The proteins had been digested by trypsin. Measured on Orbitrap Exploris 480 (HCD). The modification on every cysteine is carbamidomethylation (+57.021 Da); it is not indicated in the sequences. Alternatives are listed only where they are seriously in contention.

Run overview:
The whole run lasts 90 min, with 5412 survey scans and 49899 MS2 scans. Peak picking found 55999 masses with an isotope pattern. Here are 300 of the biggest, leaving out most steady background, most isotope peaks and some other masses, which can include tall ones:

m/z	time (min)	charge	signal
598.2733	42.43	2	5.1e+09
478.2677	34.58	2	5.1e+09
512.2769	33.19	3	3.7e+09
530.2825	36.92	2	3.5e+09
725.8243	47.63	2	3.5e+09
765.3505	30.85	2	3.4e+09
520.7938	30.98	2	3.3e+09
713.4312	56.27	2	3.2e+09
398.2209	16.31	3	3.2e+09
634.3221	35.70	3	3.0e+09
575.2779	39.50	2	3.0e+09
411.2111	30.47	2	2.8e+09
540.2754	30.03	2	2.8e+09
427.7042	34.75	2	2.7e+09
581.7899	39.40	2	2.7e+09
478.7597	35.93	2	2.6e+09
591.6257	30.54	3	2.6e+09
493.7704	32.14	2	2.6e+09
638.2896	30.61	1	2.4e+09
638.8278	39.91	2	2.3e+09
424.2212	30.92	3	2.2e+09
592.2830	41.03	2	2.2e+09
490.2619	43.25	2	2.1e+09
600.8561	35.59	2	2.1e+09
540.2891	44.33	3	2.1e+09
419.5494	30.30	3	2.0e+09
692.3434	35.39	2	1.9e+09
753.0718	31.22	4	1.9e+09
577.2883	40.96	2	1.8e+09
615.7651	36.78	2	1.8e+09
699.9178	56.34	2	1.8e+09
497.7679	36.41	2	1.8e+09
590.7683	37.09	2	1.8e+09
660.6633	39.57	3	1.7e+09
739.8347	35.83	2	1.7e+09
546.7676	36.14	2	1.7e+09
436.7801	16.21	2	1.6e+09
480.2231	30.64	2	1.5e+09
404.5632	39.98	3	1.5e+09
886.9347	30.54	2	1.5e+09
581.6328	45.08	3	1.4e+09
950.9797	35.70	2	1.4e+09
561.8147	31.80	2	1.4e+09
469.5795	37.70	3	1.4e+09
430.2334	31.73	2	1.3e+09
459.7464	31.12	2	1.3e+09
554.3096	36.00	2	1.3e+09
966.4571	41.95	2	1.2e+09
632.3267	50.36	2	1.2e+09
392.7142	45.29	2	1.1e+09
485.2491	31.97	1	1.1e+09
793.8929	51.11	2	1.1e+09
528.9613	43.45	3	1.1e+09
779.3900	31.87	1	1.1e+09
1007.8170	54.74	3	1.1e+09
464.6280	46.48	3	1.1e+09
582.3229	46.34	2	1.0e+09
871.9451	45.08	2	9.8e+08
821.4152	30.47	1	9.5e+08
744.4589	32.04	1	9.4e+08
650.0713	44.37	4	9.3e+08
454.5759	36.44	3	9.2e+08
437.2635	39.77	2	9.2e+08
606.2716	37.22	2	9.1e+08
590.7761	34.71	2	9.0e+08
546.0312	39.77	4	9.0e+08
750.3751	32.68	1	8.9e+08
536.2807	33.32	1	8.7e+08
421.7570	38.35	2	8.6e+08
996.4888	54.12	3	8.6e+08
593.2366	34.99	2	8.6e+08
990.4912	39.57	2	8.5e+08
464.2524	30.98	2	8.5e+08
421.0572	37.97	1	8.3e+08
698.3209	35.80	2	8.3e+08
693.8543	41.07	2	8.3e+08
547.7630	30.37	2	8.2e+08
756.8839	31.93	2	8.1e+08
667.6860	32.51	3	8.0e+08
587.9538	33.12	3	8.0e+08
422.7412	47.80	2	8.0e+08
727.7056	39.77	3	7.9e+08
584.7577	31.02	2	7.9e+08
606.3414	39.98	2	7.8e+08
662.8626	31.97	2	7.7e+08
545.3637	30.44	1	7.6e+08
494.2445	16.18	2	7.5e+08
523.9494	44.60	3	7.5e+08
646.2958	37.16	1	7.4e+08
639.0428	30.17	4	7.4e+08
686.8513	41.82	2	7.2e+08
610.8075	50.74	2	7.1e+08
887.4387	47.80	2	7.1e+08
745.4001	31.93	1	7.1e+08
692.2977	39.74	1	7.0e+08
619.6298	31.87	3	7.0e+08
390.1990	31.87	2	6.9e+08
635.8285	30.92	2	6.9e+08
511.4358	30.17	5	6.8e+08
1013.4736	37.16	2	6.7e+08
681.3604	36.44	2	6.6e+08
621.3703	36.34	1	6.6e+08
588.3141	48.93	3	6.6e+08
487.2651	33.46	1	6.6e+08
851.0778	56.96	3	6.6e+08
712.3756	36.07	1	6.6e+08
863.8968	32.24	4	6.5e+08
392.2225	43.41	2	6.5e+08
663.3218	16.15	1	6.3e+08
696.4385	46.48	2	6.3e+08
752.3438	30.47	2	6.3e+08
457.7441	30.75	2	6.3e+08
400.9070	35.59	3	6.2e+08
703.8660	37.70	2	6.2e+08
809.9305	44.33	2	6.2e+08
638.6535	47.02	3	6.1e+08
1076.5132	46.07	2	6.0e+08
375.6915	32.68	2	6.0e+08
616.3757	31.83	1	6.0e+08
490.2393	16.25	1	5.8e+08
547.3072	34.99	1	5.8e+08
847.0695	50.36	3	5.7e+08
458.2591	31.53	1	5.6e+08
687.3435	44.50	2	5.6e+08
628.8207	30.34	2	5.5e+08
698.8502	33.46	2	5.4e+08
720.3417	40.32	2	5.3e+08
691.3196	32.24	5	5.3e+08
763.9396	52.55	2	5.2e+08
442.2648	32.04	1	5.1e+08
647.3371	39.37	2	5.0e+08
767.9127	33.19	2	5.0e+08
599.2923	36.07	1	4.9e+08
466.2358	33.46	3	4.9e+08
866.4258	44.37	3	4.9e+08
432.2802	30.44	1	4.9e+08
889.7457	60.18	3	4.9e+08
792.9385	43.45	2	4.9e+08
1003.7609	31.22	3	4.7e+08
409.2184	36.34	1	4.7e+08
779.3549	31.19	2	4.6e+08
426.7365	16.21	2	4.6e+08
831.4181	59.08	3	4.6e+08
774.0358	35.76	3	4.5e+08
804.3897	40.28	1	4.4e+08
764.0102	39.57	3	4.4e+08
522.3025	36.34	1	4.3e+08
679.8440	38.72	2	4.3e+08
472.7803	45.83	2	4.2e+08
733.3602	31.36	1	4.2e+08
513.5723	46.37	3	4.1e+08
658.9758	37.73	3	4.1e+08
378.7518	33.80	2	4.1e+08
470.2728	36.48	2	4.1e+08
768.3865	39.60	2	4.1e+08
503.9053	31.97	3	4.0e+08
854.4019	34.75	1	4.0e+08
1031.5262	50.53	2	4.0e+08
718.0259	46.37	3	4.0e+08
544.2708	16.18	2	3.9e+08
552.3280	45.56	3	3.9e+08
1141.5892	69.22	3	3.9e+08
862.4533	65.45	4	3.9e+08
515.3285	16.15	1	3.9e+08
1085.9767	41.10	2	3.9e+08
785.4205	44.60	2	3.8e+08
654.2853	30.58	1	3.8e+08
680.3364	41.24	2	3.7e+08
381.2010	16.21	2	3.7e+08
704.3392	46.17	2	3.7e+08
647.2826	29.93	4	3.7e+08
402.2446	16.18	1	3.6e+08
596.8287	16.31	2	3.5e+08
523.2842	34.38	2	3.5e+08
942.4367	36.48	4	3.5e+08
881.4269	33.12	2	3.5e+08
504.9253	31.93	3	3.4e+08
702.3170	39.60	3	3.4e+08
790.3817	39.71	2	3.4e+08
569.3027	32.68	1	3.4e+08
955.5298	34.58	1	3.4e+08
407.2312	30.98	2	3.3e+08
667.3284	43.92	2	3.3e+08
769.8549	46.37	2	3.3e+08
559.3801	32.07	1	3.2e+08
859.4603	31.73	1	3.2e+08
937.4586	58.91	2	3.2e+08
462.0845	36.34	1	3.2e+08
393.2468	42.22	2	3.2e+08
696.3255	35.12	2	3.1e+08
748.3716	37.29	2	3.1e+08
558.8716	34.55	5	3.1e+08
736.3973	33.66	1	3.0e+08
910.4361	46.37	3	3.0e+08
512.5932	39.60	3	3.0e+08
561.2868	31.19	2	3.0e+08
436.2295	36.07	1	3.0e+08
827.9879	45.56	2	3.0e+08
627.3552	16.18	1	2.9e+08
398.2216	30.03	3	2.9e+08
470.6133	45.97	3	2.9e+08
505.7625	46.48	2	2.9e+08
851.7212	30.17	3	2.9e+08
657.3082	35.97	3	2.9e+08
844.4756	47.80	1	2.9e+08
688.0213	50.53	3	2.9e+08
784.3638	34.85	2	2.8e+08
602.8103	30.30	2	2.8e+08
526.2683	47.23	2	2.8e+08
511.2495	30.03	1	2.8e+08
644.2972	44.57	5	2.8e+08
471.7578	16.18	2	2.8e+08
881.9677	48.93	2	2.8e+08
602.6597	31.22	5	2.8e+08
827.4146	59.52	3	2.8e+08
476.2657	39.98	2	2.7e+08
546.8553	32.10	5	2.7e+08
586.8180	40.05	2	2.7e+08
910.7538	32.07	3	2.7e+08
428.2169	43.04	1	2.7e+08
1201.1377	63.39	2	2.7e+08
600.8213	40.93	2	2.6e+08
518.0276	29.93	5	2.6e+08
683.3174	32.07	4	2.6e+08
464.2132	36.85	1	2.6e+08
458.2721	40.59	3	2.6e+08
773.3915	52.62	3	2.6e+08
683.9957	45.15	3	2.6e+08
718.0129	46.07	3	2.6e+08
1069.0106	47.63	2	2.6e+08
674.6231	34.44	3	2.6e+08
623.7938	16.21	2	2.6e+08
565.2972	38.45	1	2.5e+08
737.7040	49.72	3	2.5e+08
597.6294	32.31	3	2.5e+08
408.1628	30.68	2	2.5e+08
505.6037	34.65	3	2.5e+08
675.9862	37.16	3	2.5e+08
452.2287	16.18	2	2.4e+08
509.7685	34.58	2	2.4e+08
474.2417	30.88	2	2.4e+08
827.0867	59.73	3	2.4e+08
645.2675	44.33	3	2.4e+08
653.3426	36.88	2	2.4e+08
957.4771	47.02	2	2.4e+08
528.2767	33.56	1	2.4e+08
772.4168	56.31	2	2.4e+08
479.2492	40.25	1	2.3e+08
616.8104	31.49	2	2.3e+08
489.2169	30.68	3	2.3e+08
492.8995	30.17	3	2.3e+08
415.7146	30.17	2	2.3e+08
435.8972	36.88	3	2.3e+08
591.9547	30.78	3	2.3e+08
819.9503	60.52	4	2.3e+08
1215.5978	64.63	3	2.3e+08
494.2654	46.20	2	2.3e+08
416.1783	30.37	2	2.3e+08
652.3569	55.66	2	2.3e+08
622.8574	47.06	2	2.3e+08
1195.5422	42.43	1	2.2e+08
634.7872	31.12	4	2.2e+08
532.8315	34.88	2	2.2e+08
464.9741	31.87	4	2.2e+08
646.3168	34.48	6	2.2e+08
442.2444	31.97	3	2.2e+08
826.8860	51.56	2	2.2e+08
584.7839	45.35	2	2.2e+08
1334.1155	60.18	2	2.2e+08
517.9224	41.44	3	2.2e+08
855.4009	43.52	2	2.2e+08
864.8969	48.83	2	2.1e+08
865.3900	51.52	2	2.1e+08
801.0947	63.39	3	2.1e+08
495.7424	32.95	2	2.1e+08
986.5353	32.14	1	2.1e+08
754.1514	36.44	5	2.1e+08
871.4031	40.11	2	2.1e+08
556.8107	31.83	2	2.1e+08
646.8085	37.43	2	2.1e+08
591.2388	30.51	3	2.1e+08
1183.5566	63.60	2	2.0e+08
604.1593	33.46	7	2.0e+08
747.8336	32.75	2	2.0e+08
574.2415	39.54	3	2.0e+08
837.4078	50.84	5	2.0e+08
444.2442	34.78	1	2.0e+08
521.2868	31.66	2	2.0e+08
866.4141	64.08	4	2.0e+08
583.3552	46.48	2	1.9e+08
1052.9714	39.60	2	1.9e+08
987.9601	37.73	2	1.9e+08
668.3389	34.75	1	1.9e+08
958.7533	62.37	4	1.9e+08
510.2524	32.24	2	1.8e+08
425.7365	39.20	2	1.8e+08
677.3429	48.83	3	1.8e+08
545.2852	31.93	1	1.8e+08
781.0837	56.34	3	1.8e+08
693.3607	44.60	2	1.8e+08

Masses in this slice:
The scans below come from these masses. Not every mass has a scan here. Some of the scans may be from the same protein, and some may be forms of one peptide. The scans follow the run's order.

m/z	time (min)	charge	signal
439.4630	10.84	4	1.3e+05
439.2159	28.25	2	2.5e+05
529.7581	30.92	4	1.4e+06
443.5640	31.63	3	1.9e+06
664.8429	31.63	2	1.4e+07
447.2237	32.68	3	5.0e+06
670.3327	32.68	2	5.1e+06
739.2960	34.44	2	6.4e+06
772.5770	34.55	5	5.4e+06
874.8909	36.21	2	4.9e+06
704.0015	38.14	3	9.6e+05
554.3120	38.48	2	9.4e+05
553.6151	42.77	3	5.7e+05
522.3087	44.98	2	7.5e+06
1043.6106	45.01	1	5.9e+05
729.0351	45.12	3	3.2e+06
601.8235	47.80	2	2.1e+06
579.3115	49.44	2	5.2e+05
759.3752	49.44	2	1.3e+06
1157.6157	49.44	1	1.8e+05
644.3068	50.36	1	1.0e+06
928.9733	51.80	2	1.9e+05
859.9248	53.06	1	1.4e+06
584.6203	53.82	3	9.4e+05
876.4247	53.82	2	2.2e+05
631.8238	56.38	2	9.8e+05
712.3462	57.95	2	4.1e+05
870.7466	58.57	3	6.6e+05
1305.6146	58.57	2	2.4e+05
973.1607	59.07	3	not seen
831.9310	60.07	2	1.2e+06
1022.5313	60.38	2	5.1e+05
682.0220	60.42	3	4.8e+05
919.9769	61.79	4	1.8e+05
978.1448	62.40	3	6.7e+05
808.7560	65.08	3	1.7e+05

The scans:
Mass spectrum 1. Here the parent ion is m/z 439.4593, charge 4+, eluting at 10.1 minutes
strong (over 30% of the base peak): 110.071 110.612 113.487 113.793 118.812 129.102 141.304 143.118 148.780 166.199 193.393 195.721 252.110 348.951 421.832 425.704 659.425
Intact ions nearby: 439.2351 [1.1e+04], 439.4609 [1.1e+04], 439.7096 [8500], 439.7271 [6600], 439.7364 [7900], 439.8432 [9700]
First choice: no peptide assigned

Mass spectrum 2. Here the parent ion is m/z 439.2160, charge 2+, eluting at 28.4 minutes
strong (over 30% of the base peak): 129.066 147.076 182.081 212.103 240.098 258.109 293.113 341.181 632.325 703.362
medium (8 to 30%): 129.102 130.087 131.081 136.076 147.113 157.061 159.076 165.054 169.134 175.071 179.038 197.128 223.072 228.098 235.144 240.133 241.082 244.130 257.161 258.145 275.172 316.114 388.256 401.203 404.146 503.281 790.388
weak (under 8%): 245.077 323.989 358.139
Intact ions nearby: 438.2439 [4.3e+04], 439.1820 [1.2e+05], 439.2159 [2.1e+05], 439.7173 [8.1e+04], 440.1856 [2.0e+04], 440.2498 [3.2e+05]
First choice: SSAEDLQK
Confidence in the match: very high
Next best: n/a
From: 5-methyltetrahydropteroyltriglutamate--homocysteine S-methyltransferase (LOC100802039, A0A0R4J5Z8)
Fragment ions:
y_1-H2O	129.102
y_1-NH3	130.087
a_2	147.076
y_1	147.113
b_2-H2O	157.061
b_2	175.071
b_3-H2O	228.098
y_2-H2O	257.161
y_2-NH3	258.145
y_2	275.172
int AED	316.114
y_3	388.256
y_4	503.281
y_5	632.325
y_6	703.362
y_7	790.388

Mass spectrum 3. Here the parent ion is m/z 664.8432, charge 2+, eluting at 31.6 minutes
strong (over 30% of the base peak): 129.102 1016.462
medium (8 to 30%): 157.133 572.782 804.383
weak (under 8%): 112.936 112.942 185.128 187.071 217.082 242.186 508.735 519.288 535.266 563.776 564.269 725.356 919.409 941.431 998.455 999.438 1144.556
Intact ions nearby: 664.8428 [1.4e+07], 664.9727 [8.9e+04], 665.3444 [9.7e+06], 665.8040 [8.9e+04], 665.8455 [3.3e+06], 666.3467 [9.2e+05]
First choice: KAIPDLWEDNK
Confidence in the match: high
Next best: n/a
From: hypothetical protein (DARMORV10_C08P37010.1, A0A816UGX0, Brassica napus)
Fragment ions:
y_1-H2O	129.102
int AI-CO	157.133
int AI	185.128
y_8^2+	508.735
y_6	804.383
y_7	919.409
y_8-H2O	998.455
y_8-NH3	999.438
y_8	1016.462

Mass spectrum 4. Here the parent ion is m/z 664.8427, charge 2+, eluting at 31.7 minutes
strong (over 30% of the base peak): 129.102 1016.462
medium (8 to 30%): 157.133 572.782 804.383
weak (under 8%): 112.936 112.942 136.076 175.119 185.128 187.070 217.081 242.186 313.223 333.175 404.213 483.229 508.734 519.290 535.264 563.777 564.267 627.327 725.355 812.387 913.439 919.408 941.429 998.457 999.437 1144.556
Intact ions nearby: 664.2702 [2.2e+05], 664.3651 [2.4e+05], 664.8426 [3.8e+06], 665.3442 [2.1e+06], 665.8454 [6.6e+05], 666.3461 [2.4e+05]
The same precursor as scan 3 and at about the same time. Shared peaks include that scan's y_6, y_7, y_8 and y_8^2+.
First choice: KAIPDLWEDNK
Confidence in the match: high
Next best: n/a
From: hypothetical protein (DARMORV10_C08P37010.1, A0A816UGX0, Brassica napus)
Fragment ions:
y_1-H2O	129.102
int AI-CO	157.133
int AI	185.128
b_3	313.223
y_8^2+	508.734
y_6	804.383
y_7	919.408
y_8-H2O	998.457
y_8-NH3	999.437
y_8	1016.462

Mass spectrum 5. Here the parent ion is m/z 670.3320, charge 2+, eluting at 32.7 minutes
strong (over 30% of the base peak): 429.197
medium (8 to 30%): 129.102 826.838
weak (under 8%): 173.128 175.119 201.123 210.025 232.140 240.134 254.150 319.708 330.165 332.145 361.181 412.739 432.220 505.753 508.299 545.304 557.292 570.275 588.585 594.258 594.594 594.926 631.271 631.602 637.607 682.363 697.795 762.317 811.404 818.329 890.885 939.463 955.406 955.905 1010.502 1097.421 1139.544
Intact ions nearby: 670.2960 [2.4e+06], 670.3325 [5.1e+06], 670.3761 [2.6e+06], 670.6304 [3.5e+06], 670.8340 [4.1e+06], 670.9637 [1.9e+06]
First choice: SLEAQEHLAEGR
Confidence in the match: very high
Next best: n/a
From: Protein SLE1 (SLE1, I1N2Z5)
Fragment ions:
a_2	173.128
y_1	175.119
b_2	201.123
y_2	232.140
b_3	330.165
y_3	361.181
y_4	432.220
y_9^2+	505.753
y_5	545.304
y_10^2+	570.275
y_6	682.363
y_7	811.404
y_8	939.463
y_9	1010.502
y_10	1139.544

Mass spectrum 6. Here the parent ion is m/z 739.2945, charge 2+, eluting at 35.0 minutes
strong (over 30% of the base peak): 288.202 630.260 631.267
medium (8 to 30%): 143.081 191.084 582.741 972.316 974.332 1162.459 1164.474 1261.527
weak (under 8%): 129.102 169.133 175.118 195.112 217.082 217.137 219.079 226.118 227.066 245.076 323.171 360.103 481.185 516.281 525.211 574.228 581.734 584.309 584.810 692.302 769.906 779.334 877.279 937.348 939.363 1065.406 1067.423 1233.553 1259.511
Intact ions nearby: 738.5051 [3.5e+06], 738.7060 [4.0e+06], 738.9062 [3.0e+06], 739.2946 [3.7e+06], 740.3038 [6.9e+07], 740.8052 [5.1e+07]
First choice: not identified

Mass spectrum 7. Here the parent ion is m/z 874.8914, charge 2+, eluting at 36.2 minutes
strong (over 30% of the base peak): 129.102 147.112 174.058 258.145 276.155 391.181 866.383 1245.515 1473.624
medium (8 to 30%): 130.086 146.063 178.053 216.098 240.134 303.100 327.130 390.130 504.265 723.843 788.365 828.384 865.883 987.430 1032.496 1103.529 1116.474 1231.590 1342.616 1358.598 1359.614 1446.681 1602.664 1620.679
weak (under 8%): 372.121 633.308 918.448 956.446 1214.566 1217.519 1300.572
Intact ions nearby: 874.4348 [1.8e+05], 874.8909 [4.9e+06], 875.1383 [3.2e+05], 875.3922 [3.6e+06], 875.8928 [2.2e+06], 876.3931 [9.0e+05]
First choice: (ac)-MESQQANREELDEK
Confidence in the match: very high
Next best: n/a
From: Protein SLE1 (SLE1, I1N2Z5)
Fragment ions:
y_1-H2O	129.102
y_1-NH3	130.086
a_1	146.063
y_1	147.112
b_1	174.058
int SQ	216.098
y_2-H2O	258.145
y_2	276.155
b_2	303.100
b_3-H2O	372.121
b_3	390.130
y_3	391.181
y_4	504.265
y_5	633.308
y_12^2+	723.843
y_13^2+	788.365
precursor-H2O^2+	865.883
precursor-NH3^2+	866.383
y_7	918.448
b_8	987.430
y_8	1032.496
y_9	1103.529
b_9	1116.474
y_10-NH3	1214.566
a_10	1217.519
y_10	1231.590
b_10	1245.515
y_11-NH3	1342.616
b_11	1358.598
y_12	1446.681
b_12	1473.624
b_13	1602.664

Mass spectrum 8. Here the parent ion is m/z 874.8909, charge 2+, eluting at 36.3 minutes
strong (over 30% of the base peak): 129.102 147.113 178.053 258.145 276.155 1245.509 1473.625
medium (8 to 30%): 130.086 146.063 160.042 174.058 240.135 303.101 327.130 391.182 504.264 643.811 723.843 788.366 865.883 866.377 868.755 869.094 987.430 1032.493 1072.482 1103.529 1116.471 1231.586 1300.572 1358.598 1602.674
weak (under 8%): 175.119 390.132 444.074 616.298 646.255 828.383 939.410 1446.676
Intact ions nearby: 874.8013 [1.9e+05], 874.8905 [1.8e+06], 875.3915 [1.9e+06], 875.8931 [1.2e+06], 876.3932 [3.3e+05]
The same precursor as scan 7 and at about the same time. Shared peaks include that scan's y_3, y_4, y_8, y_9, y_10, y_12, y_12^2+ and y_13^2+.
First choice: (ac)-MESQQANREELDEK
Confidence in the match: very high
Next best: n/a
From: Protein SLE1 (SLE1, I1N2Z5)
Fragment ions:
y_1-H2O	129.102
y_1-NH3	130.086
a_1	146.063
y_1	147.113
b_1	174.058
y_2-H2O	258.145
y_2	276.155
b_2	303.101
b_3	390.132
y_3	391.182
y_4	504.264
y_10^2+	616.298
b_5	646.255
y_12^2+	723.843
y_13^2+	788.366
precursor-H2O^2+	865.883
precursor-NH3^2+	866.377
b_8	987.430
y_8	1032.493
y_9	1103.529
b_9	1116.471
y_10	1231.586
b_10	1245.509
b_11	1358.598
y_12	1446.676
b_12	1473.625
b_13	1602.674

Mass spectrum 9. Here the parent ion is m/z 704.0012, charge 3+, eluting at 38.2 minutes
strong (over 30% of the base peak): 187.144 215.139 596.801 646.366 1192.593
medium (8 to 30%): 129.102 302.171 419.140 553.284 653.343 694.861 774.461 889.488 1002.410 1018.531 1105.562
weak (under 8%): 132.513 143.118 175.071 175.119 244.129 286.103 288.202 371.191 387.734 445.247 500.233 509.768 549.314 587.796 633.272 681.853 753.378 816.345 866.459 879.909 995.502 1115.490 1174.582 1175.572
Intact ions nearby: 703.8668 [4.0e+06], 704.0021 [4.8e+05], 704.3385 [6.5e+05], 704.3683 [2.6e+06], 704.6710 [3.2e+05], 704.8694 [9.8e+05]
First choice: SGGERAEEEGIEIDESKFK
Confidence in the match: high
Next best: n/a
From: Protein SLE1 (SLE1, I1N2Z5)
Fragment ions:
y_1-H2O	129.102
y_6	753.378
b_8	816.345
y_7	866.459
y_8	995.502
b_10	1002.410
b_11	1115.490
Looks chimeric with: TISSEDKPFNLR, 2+, precursor 703.87. Ions: y_1 175.119, b_2 215.139, y_2 288.202, b_3 302.171, y_4 549.314, b_6 633.272, y_5 646.366, y_6 774.461, y_7 889.488, y_8 1018.531, y_9 1105.562, y_10 1192.593

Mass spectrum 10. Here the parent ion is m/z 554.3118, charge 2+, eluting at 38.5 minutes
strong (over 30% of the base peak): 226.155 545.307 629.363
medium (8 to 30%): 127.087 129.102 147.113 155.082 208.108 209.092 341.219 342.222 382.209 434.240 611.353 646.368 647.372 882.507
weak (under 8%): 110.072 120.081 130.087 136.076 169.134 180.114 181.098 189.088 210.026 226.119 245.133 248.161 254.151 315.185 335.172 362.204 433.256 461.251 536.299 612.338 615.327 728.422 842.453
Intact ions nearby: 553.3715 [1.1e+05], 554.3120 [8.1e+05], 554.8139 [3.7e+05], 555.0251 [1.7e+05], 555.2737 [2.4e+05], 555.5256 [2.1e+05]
First choice: QPGPVPGLNTK
Confidence in the match: very high
Next best: n/a
From: Lactoylglutathione lyase (GLYI-10, A0A0R0I5Z8)
Fragment ions:
int PG-CO	127.087
y_1-H2O	129.102
y_1-NH3	130.087
y_1	147.113
int PG	155.082
b_2-H2O	208.108
b_2-NH3	209.092
b_2	226.119
y_2	248.161
int GPV	254.151
y_6^2+	315.185
y_3	362.204
int PGLN	382.209
b_5-H2O	461.251
precursor-H2O^2+	545.307
y_6-H2O	611.353
y_6-NH3	612.338
b_7-H2O	615.327
y_6	629.363
b_9-H2O	842.453
y_9	882.507

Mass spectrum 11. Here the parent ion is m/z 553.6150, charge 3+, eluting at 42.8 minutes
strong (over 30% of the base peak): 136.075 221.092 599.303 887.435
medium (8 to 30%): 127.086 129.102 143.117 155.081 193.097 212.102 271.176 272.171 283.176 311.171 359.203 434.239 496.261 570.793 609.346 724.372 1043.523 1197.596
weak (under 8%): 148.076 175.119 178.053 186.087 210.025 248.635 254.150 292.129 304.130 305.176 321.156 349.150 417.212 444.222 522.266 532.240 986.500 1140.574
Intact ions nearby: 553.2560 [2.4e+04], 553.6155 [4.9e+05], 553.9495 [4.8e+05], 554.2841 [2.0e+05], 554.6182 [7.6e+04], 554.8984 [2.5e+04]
First choice: YGAGIGPGVYDIHSPR
Confidence in the match: very high
Next best: n/a
From: 5-methyltetrahydropteroyltriglutamate--homocysteine S-methyltransferase (LOC100802039, A0A0R4J5Z8)
Fragment ions:
int GP-CO	127.086
imm(Y)	136.075
int GP	155.081
y_1	175.119
int GAG	186.087
a_2	193.097
int GPG	212.102
b_2	221.092
y_4^2+	248.635
int PGV	254.150
y_2	272.171
b_3	292.129
y_5^2+	305.176
int GPGV	311.171
a_4	321.156
b_4	349.150
y_3	359.203
int PGVY	417.212
y_7^2+	444.222
y_4	496.261
y_9^2+	522.266
int PGVYD	532.240
y_10^2+	570.793
y_11^2+	599.303
y_5	609.346
y_6	724.372
y_7	887.435
y_8	986.500
y_9	1043.523
y_10	1140.574
y_11	1197.596

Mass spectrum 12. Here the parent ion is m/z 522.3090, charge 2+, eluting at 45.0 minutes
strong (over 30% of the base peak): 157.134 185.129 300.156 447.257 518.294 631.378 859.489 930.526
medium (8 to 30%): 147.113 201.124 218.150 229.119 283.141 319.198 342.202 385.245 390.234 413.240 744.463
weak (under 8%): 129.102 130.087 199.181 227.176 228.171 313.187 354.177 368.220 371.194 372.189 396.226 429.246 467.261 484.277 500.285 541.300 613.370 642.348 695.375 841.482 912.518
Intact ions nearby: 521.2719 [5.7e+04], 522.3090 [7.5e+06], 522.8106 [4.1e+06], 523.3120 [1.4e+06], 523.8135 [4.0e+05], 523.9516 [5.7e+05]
First choice: LADILAGATAK
Confidence in the match: very high
Next best: n/a
From: Seed maturation protein PM25 (PM25, I1NGG4)
Fragment ions:
y_1-H2O	129.102
y_1-NH3	130.087
y_1	147.113
a_2	157.134
b_2	185.129
int IL-CO	199.181
y_2-NH3	201.124
y_2	218.150
int IL	227.176
int DI	229.119
b_3	300.156
int LAGA	313.187
y_3	319.198
int DIL	342.202
a_4	385.245
y_4	390.234
b_4	413.240
y_5-H2O	429.246
y_5	447.257
y_6-H2O	500.285
y_6	518.294
y_7-H2O	613.370
y_7	631.378
y_8	744.463
y_9-H2O	841.482
y_9	859.489
y_10-H2O	912.518
y_10	930.526

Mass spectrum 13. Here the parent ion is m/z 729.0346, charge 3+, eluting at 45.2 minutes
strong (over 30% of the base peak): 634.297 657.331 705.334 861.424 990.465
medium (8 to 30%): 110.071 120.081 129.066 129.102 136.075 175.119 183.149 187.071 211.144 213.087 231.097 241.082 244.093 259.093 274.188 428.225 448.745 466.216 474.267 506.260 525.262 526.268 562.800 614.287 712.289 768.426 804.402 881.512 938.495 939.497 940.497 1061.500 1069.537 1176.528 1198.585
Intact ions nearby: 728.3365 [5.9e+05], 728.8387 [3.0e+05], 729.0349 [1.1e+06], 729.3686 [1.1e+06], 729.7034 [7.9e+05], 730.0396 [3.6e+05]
First choice: LPADKAATLQDAEGVACAEVR
Confidence in the match: very high
Next best: n/a
From: Seed maturation protein PM25 (PM25, I1NGG4)
Fragment ions:
y_1	175.119
a_2	183.149
int AD	187.071
b_2	211.144
int QD	244.093
y_2	274.188
y_4	474.267
b_11^2+	562.800
y_5	634.297
y_6	705.334
b_8	768.426
y_7	804.402
y_8	861.424
b_9	881.512
y_9	990.465
y_10	1061.500
y_11	1176.528

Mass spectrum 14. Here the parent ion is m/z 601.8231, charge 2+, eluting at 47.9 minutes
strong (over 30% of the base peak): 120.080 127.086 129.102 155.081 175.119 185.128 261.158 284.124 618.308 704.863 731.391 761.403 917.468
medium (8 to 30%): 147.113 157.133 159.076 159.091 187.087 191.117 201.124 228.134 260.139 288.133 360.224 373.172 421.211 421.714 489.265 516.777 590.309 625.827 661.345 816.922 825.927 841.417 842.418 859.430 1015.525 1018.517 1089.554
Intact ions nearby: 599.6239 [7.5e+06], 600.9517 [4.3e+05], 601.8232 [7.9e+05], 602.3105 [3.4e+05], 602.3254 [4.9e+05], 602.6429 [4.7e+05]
First choice: LATWIEEVNK
Confidence in the match: very high
Next best: n/a
From: glutathione transferase (GSTL7, I1NA39)
Fragment ions:
y_1-H2O	129.102
y_1	147.113
a_2	157.133
imm(W)	159.091
b_2	185.128
y_2	261.158
y_3	360.224
y_4	489.265
y_5	618.308
y_6	731.391
y_7	917.468
y_8	1018.517
y_9	1089.554

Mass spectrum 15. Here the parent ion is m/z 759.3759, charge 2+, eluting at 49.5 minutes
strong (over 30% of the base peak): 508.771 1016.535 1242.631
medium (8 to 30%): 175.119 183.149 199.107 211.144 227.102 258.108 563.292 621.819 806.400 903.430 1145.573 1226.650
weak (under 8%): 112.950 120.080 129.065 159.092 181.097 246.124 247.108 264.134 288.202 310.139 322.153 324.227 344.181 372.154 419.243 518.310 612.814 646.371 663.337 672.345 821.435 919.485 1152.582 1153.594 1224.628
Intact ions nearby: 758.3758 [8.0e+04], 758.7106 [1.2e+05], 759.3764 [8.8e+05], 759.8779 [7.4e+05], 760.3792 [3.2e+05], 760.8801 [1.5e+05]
First choice: SSTPEPLCQVMLR
Confidence in the match: very high
Next best: n/a
From: Lactoylglutathione lyase (GLYI-10, A0A0R0I5Z8)
Fragment ions:
y_1	175.119
int TP-H2O	181.097
int PL-CO	183.149
int TP	199.107
int PL	211.144
int PE	227.102
b_3-H2O	258.108
y_2	288.202
y_3	419.243
y_8^2+	508.771
y_4	518.310
y_10-H2O^2+	612.814
y_10^2+	621.819
y_5	646.371
y_11-H2O^2+	663.337
y_11^2+	672.345
y_6	806.400
y_7	919.485
y_8	1016.535
y_9	1145.573
y_10-H2O	1224.628
y_10	1242.631

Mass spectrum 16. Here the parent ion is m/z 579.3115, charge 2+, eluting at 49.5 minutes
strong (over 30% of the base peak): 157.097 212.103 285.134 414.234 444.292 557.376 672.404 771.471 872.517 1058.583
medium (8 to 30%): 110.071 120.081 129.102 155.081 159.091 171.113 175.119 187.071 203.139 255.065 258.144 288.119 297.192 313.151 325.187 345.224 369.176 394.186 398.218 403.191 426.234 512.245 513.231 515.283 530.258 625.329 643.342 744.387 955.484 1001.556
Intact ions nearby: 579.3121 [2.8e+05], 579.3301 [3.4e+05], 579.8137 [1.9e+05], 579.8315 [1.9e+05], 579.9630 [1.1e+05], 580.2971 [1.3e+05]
First choice: ATGSNVITPGGLA
Confidence in the match: high
Next best: n/a
From: Seed maturation protein PM25 (PM25, I1NGG4)
Fragment ions:
b_2-H2O	155.081
y_2	203.139
b_3-H2O	212.103
int TPGG	313.151
int PGGL	325.187
y_5	414.234
b_6-H2O	512.245
b_6-NH3	513.231
y_6	515.283
b_6	530.258
b_7-H2O	625.329
b_7	643.342
b_8	744.387
b_11	955.484

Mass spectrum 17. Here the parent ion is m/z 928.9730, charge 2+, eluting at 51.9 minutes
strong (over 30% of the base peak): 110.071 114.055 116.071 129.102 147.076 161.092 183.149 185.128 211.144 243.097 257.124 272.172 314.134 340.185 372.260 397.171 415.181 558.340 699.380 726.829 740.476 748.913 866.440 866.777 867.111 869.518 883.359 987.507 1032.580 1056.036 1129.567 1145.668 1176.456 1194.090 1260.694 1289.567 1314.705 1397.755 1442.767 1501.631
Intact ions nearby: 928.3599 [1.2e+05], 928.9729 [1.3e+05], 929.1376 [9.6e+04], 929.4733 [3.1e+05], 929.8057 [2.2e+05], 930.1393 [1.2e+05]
First choice: (ac)-AEATQSNAELLEWPKK
Confidence in the match: high
Next best: n/a
From: Lactoylglutathione lyase (GLYI-10, A0A0R0I5Z8)
Fragment ions:
b_1	114.055
y_1-H2O	129.102
b_2	243.097
b_3	314.134
y_3	372.260
b_4-H2O	397.171
b_4	415.181
y_4	558.340
y_11	1314.705
y_12	1442.767
Looks chimeric with: STPIEFHSFQDVHDLYEGGIKLPR, 3+, precursor 929.14. Ions: y_2 272.172, y_7 740.476, y_8 869.518, y_9 1032.580, y_10 1145.668, y_11 1260.694, y_12 1397.755

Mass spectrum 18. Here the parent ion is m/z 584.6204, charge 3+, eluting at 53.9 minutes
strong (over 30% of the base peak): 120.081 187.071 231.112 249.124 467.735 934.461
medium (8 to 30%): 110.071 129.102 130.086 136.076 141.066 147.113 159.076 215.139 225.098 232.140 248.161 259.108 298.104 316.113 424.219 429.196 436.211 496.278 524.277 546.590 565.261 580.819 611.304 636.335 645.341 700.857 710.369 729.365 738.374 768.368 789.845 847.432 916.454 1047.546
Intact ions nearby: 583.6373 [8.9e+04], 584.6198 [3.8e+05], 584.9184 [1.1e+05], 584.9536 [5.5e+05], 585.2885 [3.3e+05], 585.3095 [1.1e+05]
First choice: EFGEELISHVDTFTK
Confidence in the match: very high
Next best: n/a
From: glutathione transferase (GSTL7, I1NA39)
Fragment ions:
imm(H)	110.071
imm(F)	120.081
y_1-H2O	129.102
y_1-NH3	130.086
y_1	147.113
int GE-CO	159.076
int GE	187.071
int SH	225.098
y_2	248.161
a_2	249.124
b_2-H2O	259.108
int GEE-H2O	298.104
int GEE	316.113
y_7^2+	424.219
int GEEL	429.196
y_8^2+	467.735
y_4	496.278
y_9^2+	524.277
y_10^2+	580.819
y_5	611.304
y_11-H2O^2+	636.335
y_11^2+	645.341
y_12-H2O^2+	700.857
y_6	710.369
y_13-H2O^2+	729.365
y_13^2+	738.374
y_7	847.432
y_8-H2O	916.454
y_8	934.461
y_9	1047.546

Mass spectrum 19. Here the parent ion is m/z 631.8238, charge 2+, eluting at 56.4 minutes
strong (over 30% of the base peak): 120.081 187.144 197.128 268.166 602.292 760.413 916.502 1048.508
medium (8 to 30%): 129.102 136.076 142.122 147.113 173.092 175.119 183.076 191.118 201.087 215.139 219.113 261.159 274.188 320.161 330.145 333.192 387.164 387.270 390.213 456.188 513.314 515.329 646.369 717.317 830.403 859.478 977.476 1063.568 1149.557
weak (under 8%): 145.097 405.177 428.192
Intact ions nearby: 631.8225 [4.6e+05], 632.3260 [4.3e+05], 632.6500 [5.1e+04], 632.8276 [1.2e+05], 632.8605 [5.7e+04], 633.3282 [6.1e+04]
First choice: ITAFLDPDGWK
Confidence in the match: very high
Next best: n/a
From: a variant or close relative of Lactoylglutathione lyase (GLYI-10, A0A0R0I5Z8)
Fragment ions:
imm(F)	120.081
y_1-H2O	129.102
int TA-CO	145.097
y_1	147.113
int TA	173.092
a_2	187.144
int AF-CO	191.118
b_2-H2O	197.128
b_2	215.139
int AF	219.113
int FL	261.159
b_3-H2O	268.166
int TAF	320.161
y_2	333.192
y_3	390.213
int PDGW	456.188
y_5	602.292
y_6	717.317
y_7	830.403
y_8	977.476
y_9	1048.508
y_10	1149.557

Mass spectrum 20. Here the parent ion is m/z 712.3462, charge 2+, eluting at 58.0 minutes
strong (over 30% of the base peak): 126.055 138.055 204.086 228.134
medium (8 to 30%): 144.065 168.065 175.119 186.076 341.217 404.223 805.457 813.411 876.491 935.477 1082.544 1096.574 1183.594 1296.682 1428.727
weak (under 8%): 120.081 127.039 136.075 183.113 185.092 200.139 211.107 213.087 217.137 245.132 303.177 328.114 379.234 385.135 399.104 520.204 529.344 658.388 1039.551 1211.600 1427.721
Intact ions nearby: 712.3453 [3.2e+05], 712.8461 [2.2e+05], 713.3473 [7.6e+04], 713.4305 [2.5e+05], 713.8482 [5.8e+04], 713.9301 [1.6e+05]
First choice: DPDGYAFELIQR
Confidence in the match: very high
Next best: n/a
From: Lactoylglutathione lyase (GLYI-10, A0A0R0I5Z8)
Fragment ions:
imm(F)	120.081
imm(Y)	136.075
y_1	175.119
a_2	185.092
b_2	213.087
y_2	303.177
b_3	328.114
b_4	385.135
y_4	529.344
y_5	658.388
y_6	805.457
y_7	876.491
y_8	1039.551
y_9	1096.574
y_10	1211.600

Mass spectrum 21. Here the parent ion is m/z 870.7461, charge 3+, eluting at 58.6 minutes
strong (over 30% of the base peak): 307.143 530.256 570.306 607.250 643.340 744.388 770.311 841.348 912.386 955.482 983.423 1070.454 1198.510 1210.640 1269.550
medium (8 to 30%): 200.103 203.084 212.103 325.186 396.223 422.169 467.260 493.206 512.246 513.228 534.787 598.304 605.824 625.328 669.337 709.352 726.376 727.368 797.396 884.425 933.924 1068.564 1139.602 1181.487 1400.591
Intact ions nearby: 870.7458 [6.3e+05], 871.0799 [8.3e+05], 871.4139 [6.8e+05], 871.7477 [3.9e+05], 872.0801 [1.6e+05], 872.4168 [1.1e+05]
Relative to scan 16, the neutral mass is about 1452.61 Da heavier. The peaks in common include scan 16's b_6, b_7, b_8 and b_11.
First choice: ATGSNVITPGGLAAMAQSAAAYNADCK
Confidence in the match: very high
Next best: n/a
From: Seed maturation protein PM25 (PM25, I1NGG4)
Fragment ions:
int AQ	200.103
int AM	203.084
b_3-H2O	212.103
y_2	307.143
int PGGL	325.186
int PGGLA	396.223
y_3	422.169
int PGGLAA	467.260
y_4	493.206
b_6-H2O	512.246
b_6-NH3	513.228
b_6	530.256
y_5	607.250
b_7-H2O	625.328
b_7	643.340
b_8-H2O	726.376
b_8	744.388
y_6	770.311
y_7	841.348
y_8	912.386
y_19^2+	933.924
b_11	955.482
y_9	983.423
b_12	1068.564
y_10	1070.454
b_13	1139.602
y_11-NH3	1181.487
y_11	1198.510
b_14	1210.640
y_12	1269.550
y_13	1400.591

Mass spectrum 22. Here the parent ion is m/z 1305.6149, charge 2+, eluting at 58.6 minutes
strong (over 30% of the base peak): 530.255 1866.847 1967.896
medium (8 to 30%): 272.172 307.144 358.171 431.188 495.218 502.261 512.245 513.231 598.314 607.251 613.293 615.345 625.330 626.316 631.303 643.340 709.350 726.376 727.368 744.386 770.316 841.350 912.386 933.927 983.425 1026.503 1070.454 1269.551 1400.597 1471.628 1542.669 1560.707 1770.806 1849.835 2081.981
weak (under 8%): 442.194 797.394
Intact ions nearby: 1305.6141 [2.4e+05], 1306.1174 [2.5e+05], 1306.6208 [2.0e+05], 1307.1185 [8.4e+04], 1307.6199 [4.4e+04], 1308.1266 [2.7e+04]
The same neutral mass as scan 21, in a different charge state and at about the same time. Shared peaks include that scan's y_6, y_7, y_8, y_9, y_10, y_12, y_13 and y_19^2+.
First choice: ATGSNVITPGGLAAMAQSAAAYNADCK
Confidence in the match: very high
Next best: n/a
From: Seed maturation protein PM25 (PM25, I1NGG4)
Fragment ions:
y_2	307.144
int GSNV	358.171
b_5	431.188
a_6	502.261
b_6-H2O	512.245
b_6-NH3	513.231
b_6	530.255
y_5	607.251
a_7	615.345
b_7-H2O	625.330
b_7-NH3	626.316
b_7	643.340
b_8-H2O	726.376
b_8-NH3	727.368
b_8	744.386
y_6	770.316
y_7	841.350
y_8	912.386
y_19^2+	933.927
y_9	983.425
y_10	1070.454
y_12	1269.551
y_13	1400.597
y_14	1471.628
y_15	1542.669
y_19-NH3	1849.835
y_19	1866.847
y_20	1967.896

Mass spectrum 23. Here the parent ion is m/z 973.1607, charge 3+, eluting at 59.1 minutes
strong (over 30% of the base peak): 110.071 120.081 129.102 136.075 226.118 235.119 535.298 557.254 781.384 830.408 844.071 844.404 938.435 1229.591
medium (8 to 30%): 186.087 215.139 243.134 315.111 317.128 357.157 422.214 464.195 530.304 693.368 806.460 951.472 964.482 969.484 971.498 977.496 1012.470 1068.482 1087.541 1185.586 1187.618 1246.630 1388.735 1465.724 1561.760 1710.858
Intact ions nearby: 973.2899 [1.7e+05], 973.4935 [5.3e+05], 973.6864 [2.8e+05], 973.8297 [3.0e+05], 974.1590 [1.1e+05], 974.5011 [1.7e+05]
First choice: ELYSALKGDPIHQAGPAFDYLENALGK
Confidence in the match: low
Next best: n/a
From: glutathione transferase (GSTL7, I1NA39), if the peptide is right
Fragment ions:
imm(H)	110.071
imm(F)	120.081
y_1-H2O	129.102
imm(Y)	136.075
a_2	215.139
int AGP	226.118
b_2	243.134
b_9	977.496
b_20^2+	1087.541
b_11	1187.618
y_14	1465.724

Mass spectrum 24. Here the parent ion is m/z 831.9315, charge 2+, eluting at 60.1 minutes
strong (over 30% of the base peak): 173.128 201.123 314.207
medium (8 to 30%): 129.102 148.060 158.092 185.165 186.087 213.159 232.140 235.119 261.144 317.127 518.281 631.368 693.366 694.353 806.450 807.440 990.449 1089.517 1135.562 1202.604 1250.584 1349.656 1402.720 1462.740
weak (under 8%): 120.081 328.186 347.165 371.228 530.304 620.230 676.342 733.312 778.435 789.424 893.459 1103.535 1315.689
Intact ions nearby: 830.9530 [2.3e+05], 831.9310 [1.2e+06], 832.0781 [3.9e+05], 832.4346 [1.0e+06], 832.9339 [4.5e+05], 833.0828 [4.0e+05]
First choice: TVLVDNQDFLKELE
Confidence in the match: very high
Next best: n/a
From: Lactoylglutathione lyase (GLYI-10, A0A0R0I5Z8)
Fragment ions:
imm(F)	120.081
y_1	148.060
a_2	173.128
int VL-CO	185.165
b_2	201.123
int VL	213.159
y_2	261.144
b_3	314.207
int LVD	328.186
int LKE	371.228
y_4	518.281
y_5	631.368
y_6	778.435
y_7	893.459
y_9	1135.562
y_10	1250.584
y_11	1349.656
b_12	1402.720
y_12	1462.740

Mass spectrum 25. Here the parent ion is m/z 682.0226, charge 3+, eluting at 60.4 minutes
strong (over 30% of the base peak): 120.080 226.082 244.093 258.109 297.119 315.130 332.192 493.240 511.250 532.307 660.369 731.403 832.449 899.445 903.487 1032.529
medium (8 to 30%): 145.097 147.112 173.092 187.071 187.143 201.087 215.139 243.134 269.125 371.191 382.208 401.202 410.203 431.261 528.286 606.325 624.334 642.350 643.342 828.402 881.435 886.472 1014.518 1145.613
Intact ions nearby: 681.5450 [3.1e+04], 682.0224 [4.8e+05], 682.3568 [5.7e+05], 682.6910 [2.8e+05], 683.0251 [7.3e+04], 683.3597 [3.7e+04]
First choice: ENAITIGEALEATAQTVGQK
Confidence in the match: very high
Next best: n/a
From: Seed maturation protein PM25 (PM25, I1NGG4)
Fragment ions:
int AT-CO	145.097
y_1	147.112
int AT	173.092
int GE	187.071
int IT-CO	187.143
int EA	201.087
int IT	215.139
b_2-H2O	226.082
int LE	243.134
b_2	244.093
int GEA	258.109
b_3-H2O	297.119
b_3	315.130
y_3	332.192
int IGEA	371.191
int TIGE	401.202
b_4-H2O	410.203
y_4	431.261
b_5-H2O	511.250
y_5	532.307
b_6-H2O	624.334
b_6	642.350
y_6-NH3	643.342
y_6	660.369
y_7	731.403
b_8	828.402
y_8	832.449
b_9-H2O	881.435
b_9	899.445
y_9	903.487
y_10-H2O	1014.518
y_10	1032.529
y_11	1145.613

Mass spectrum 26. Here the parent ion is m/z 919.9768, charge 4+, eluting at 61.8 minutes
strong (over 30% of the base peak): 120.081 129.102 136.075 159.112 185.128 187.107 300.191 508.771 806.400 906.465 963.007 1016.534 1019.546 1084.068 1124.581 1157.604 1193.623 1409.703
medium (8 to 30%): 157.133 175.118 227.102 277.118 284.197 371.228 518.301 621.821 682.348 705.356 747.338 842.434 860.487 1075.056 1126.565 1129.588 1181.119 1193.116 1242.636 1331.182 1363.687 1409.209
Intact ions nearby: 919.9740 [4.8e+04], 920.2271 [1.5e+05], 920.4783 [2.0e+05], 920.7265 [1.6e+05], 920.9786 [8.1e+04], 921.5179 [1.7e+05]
First choice: SVIAFVKDPDGYAFELIQRPSTPEPLCQVMLR
Confidence in the match: very high
Next best: n/a
From: a variant or close relative of Lactoylglutathione lyase (GLYI-10, A0A0R0I5Z8)
Fragment ions:
imm(F)	120.081
imm(Y)	136.075
int IA-CO	157.133
a_2	159.112
y_1	175.118
int IA	185.128
b_2	187.107
int PE	227.102
int FE	277.118
int VIA	284.197
b_3	300.191
b_4	371.228
y_8^2+	508.771
b_5	518.301
y_10^2+	621.821
b_13^2+	682.348
y_6	806.400
y_14^2+	842.434
b_8	860.487
y_15^2+	906.465
y_16^2+	963.007
y_8	1016.534
y_17^2+	1019.546
y_18-H2O^2+	1075.056
y_18^2+	1084.068
y_29^3+	1126.565
b_11	1129.588
y_19^2+	1157.604
y_20^2+	1193.116
y_20^2+ isotope	1193.623
y_10	1242.636
b_24^2+	1331.182
b_13	1363.687
y_24^2+	1409.209
y_24^2+ isotope	1409.703

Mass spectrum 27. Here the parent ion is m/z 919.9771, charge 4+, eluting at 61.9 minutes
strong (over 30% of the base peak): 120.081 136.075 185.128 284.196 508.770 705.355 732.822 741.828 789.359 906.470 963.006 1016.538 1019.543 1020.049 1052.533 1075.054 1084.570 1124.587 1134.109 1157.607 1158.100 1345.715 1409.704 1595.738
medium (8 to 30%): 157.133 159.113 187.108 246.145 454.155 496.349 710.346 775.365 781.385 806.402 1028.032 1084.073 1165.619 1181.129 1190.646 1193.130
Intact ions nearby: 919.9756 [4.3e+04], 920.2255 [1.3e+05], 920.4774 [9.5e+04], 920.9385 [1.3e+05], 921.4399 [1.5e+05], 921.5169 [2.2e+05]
Same precursor as scan 26 and at about the same time. The peaks in common include that scan's y_8, y_8^2+, y_15^2+, y_16^2+, y_17^2+, y_18^2+, y_19^2+ and y_20^2+.
First choice: SVIAFVKDPDGYAFELIQRPSTPEPLCQVMLR
Confidence in the match: high
Next best: n/a
From: a variant or close relative of Lactoylglutathione lyase (GLYI-10, A0A0R0I5Z8)
Fragment ions:
imm(F)	120.081
imm(Y)	136.075
a_2	159.113
b_2	187.108
int VIA	284.196
y_8^2+	508.770
y_6	806.402
y_15^2+	906.470
y_16^2+	963.006
y_8	1016.538
y_17^2+	1019.543
y_17^2+ isotope	1020.049
y_18-H2O^2+	1075.054
y_18^2+	1084.073
y_19^2+	1157.607
y_19^2+ isotope	1158.100
y_20^2+	1193.130

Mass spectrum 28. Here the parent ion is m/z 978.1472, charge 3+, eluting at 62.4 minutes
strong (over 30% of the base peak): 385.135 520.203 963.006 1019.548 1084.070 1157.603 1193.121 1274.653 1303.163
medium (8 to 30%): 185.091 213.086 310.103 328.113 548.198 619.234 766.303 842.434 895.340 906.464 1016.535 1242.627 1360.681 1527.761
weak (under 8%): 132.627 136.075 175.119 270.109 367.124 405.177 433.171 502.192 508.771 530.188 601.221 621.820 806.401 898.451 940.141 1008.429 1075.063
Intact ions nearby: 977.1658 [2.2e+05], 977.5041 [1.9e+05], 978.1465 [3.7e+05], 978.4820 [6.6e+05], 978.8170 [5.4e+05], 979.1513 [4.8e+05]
Relative to scan 26, this peptide measures about 744.46 Da lighter. Shared peaks include scan 26's y_10^2+, y_14^2+, y_15^2+, y_16^2+, y_17^2+, y_18^2+, y_19^2+ and y_20^2+. Shifted by that mass: that scan's b_11 to 385.135 (b_4 here), b_13 to 619.234 (b_6 here).
First choice: DPDGYAFELIQRPSTPEPLCQVMLR
Confidence in the match: very high
Next best: n/a
From: a variant or close relative of Lactoylglutathione lyase (GLYI-10, A0A0R0I5Z8)
Fragment ions:
imm(Y)	136.075
y_1	175.119
a_2	185.091
b_2	213.086
int PDG	270.109
b_3-H2O	310.103
b_3	328.113
b_4-H2O	367.124
b_4	385.135
int PDGY	433.171
y_8^2+	508.771
a_5	520.203
b_5-H2O	530.188
b_5	548.198
b_6-H2O	601.221
b_6	619.234
y_10^2+	621.820
b_7	766.303
y_6	806.401
y_14^2+	842.434
b_8	895.340
y_15^2+	906.464
y_16^2+	963.006
b_9	1008.429
y_8	1016.535
y_17^2+	1019.548
y_18-H2O^2+	1075.063
y_18^2+	1084.070
y_19^2+	1157.603
y_20^2+	1193.121
y_10	1242.627
y_21^2+	1274.653
y_22^2+	1303.163
y_23^2+	1360.681
y_13	1527.761

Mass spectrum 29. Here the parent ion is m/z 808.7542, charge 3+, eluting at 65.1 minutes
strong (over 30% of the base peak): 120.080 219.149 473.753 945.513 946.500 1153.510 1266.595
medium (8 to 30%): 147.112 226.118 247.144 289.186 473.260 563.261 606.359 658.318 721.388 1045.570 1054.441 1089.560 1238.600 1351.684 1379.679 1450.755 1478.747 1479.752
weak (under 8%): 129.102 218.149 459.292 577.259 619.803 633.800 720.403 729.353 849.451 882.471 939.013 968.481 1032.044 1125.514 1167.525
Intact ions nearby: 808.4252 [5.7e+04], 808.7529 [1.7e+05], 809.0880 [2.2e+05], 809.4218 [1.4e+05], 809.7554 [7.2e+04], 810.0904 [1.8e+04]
First choice: unknown

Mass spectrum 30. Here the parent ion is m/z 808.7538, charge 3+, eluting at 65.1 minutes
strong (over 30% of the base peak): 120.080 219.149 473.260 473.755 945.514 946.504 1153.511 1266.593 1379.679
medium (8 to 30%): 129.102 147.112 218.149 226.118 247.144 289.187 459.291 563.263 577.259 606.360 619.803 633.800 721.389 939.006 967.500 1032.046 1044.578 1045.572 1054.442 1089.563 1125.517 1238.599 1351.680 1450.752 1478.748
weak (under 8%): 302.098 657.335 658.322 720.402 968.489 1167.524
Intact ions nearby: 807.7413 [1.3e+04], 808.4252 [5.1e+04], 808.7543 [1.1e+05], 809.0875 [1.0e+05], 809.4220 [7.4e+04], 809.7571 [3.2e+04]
First choice: unidentified

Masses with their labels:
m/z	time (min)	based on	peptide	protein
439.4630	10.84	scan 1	unknown	-
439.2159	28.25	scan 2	SSAEDLQK	5-methyltetrahydropteroyltriglutamate--homocysteine S-methyltransferase (A0A0R4J5Z8)
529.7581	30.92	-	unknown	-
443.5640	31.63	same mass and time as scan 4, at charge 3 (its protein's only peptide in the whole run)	KAIPDLWEDNK	hypothetical protein (A0A816UGX0) (rests on one peptide)
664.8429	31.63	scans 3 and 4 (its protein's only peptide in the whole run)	KAIPDLWEDNK	hypothetical protein (A0A816UGX0) (rests on one peptide)
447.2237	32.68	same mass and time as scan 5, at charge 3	SLEAQEHLAEGR	SLE1
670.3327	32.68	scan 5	SLEAQEHLAEGR	SLE1
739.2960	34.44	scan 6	unknown	-
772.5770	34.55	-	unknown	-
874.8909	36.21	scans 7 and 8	(ac)-MESQQANREELDEK	SLE1
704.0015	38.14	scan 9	SGGERAEEEGIEIDESKFK	SLE1
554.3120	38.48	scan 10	QPGPVPGLNTK	GLYI-10
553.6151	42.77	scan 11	YGAGIGPGVYDIHSPR	5-methyltetrahydropteroyltriglutamate--homocysteine S-methyltransferase (A0A0R4J5Z8)
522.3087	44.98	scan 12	LADILAGATAK	PM25
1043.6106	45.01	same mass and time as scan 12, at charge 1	LADILAGATAK	PM25
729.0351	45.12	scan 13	LPADKAATLQDAEGVACAEVR	PM25
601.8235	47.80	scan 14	LATWIEEVNK	GSTL7
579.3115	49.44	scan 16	ATGSNVITPGGLA	PM25
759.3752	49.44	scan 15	SSTPEPLCQVMLR	GLYI-10
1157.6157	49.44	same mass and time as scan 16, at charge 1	ATGSNVITPGGLA	PM25
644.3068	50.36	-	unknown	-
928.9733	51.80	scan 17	(ac)-AEATQSNAELLEWPKK	GLYI-10
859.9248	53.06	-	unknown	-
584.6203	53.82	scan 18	EFGEELISHVDTFTK	GSTL7
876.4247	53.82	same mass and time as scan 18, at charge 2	EFGEELISHVDTFTK	GSTL7
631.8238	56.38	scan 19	ITAFLDPDGWK	a variant or close relative of GLYI-10
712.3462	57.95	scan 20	DPDGYAFELIQR	GLYI-10
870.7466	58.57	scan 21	ATGSNVITPGGLAAMAQSAAAYNADCK	PM25
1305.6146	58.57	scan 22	ATGSNVITPGGLAAMAQSAAAYNADCK	PM25
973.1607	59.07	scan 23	ELYSALKGDPIHQAGPAFDYLENALGK (uncertain)	GSTL7, if the peptide is right
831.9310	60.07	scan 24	TVLVDNQDFLKELE	GLYI-10
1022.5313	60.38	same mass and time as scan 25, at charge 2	ENAITIGEALEATAQTVGQK	PM25
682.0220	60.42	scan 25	ENAITIGEALEATAQTVGQK	PM25
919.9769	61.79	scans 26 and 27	SVIAFVKDPDGYAFELIQRPSTPEPLCQVMLR	a variant or close relative of GLYI-10
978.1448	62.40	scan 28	DPDGYAFELIQRPSTPEPLCQVMLR	a variant or close relative of GLYI-10
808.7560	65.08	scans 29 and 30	unknown	-

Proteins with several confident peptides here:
- Scans 2 and 11: 2 peptides of 5-methyltetrahydropteroyltriglutamate--homocysteine S-methyltransferase (LOC100802039, A0A0R4J5Z8). These scans cover residues 29-36 and 689-704 of its 763 residues.
- Scans 5, 7, 8 and 9: 3 peptides of Protein SLE1 (SLE1, I1N2Z5). These scans cover residues 1-14, 30-41 and 92-110 of its 112 residues.
- Scans 10, 15, 17, 19, 20, 24, 26, 27 and 28: 8 peptides of Lactoylglutathione lyase (GLYI-10, A0A0R0I5Z8) or of its close relatives.
- Scans 12, 13, 16, 21, 22 and 25: 5 peptides of Seed maturation protein PM25 (PM25, I1NGG4). These scans cover residues 128-147, 164-190 and 198-229 of its 256 residues.
- Scans 14 and 18: 2 peptides of glutathione transferase (GSTL7, I1NA39). These scans cover residues 117-131 and 202-211 of its 237 residues. Scan 23 may belong here too.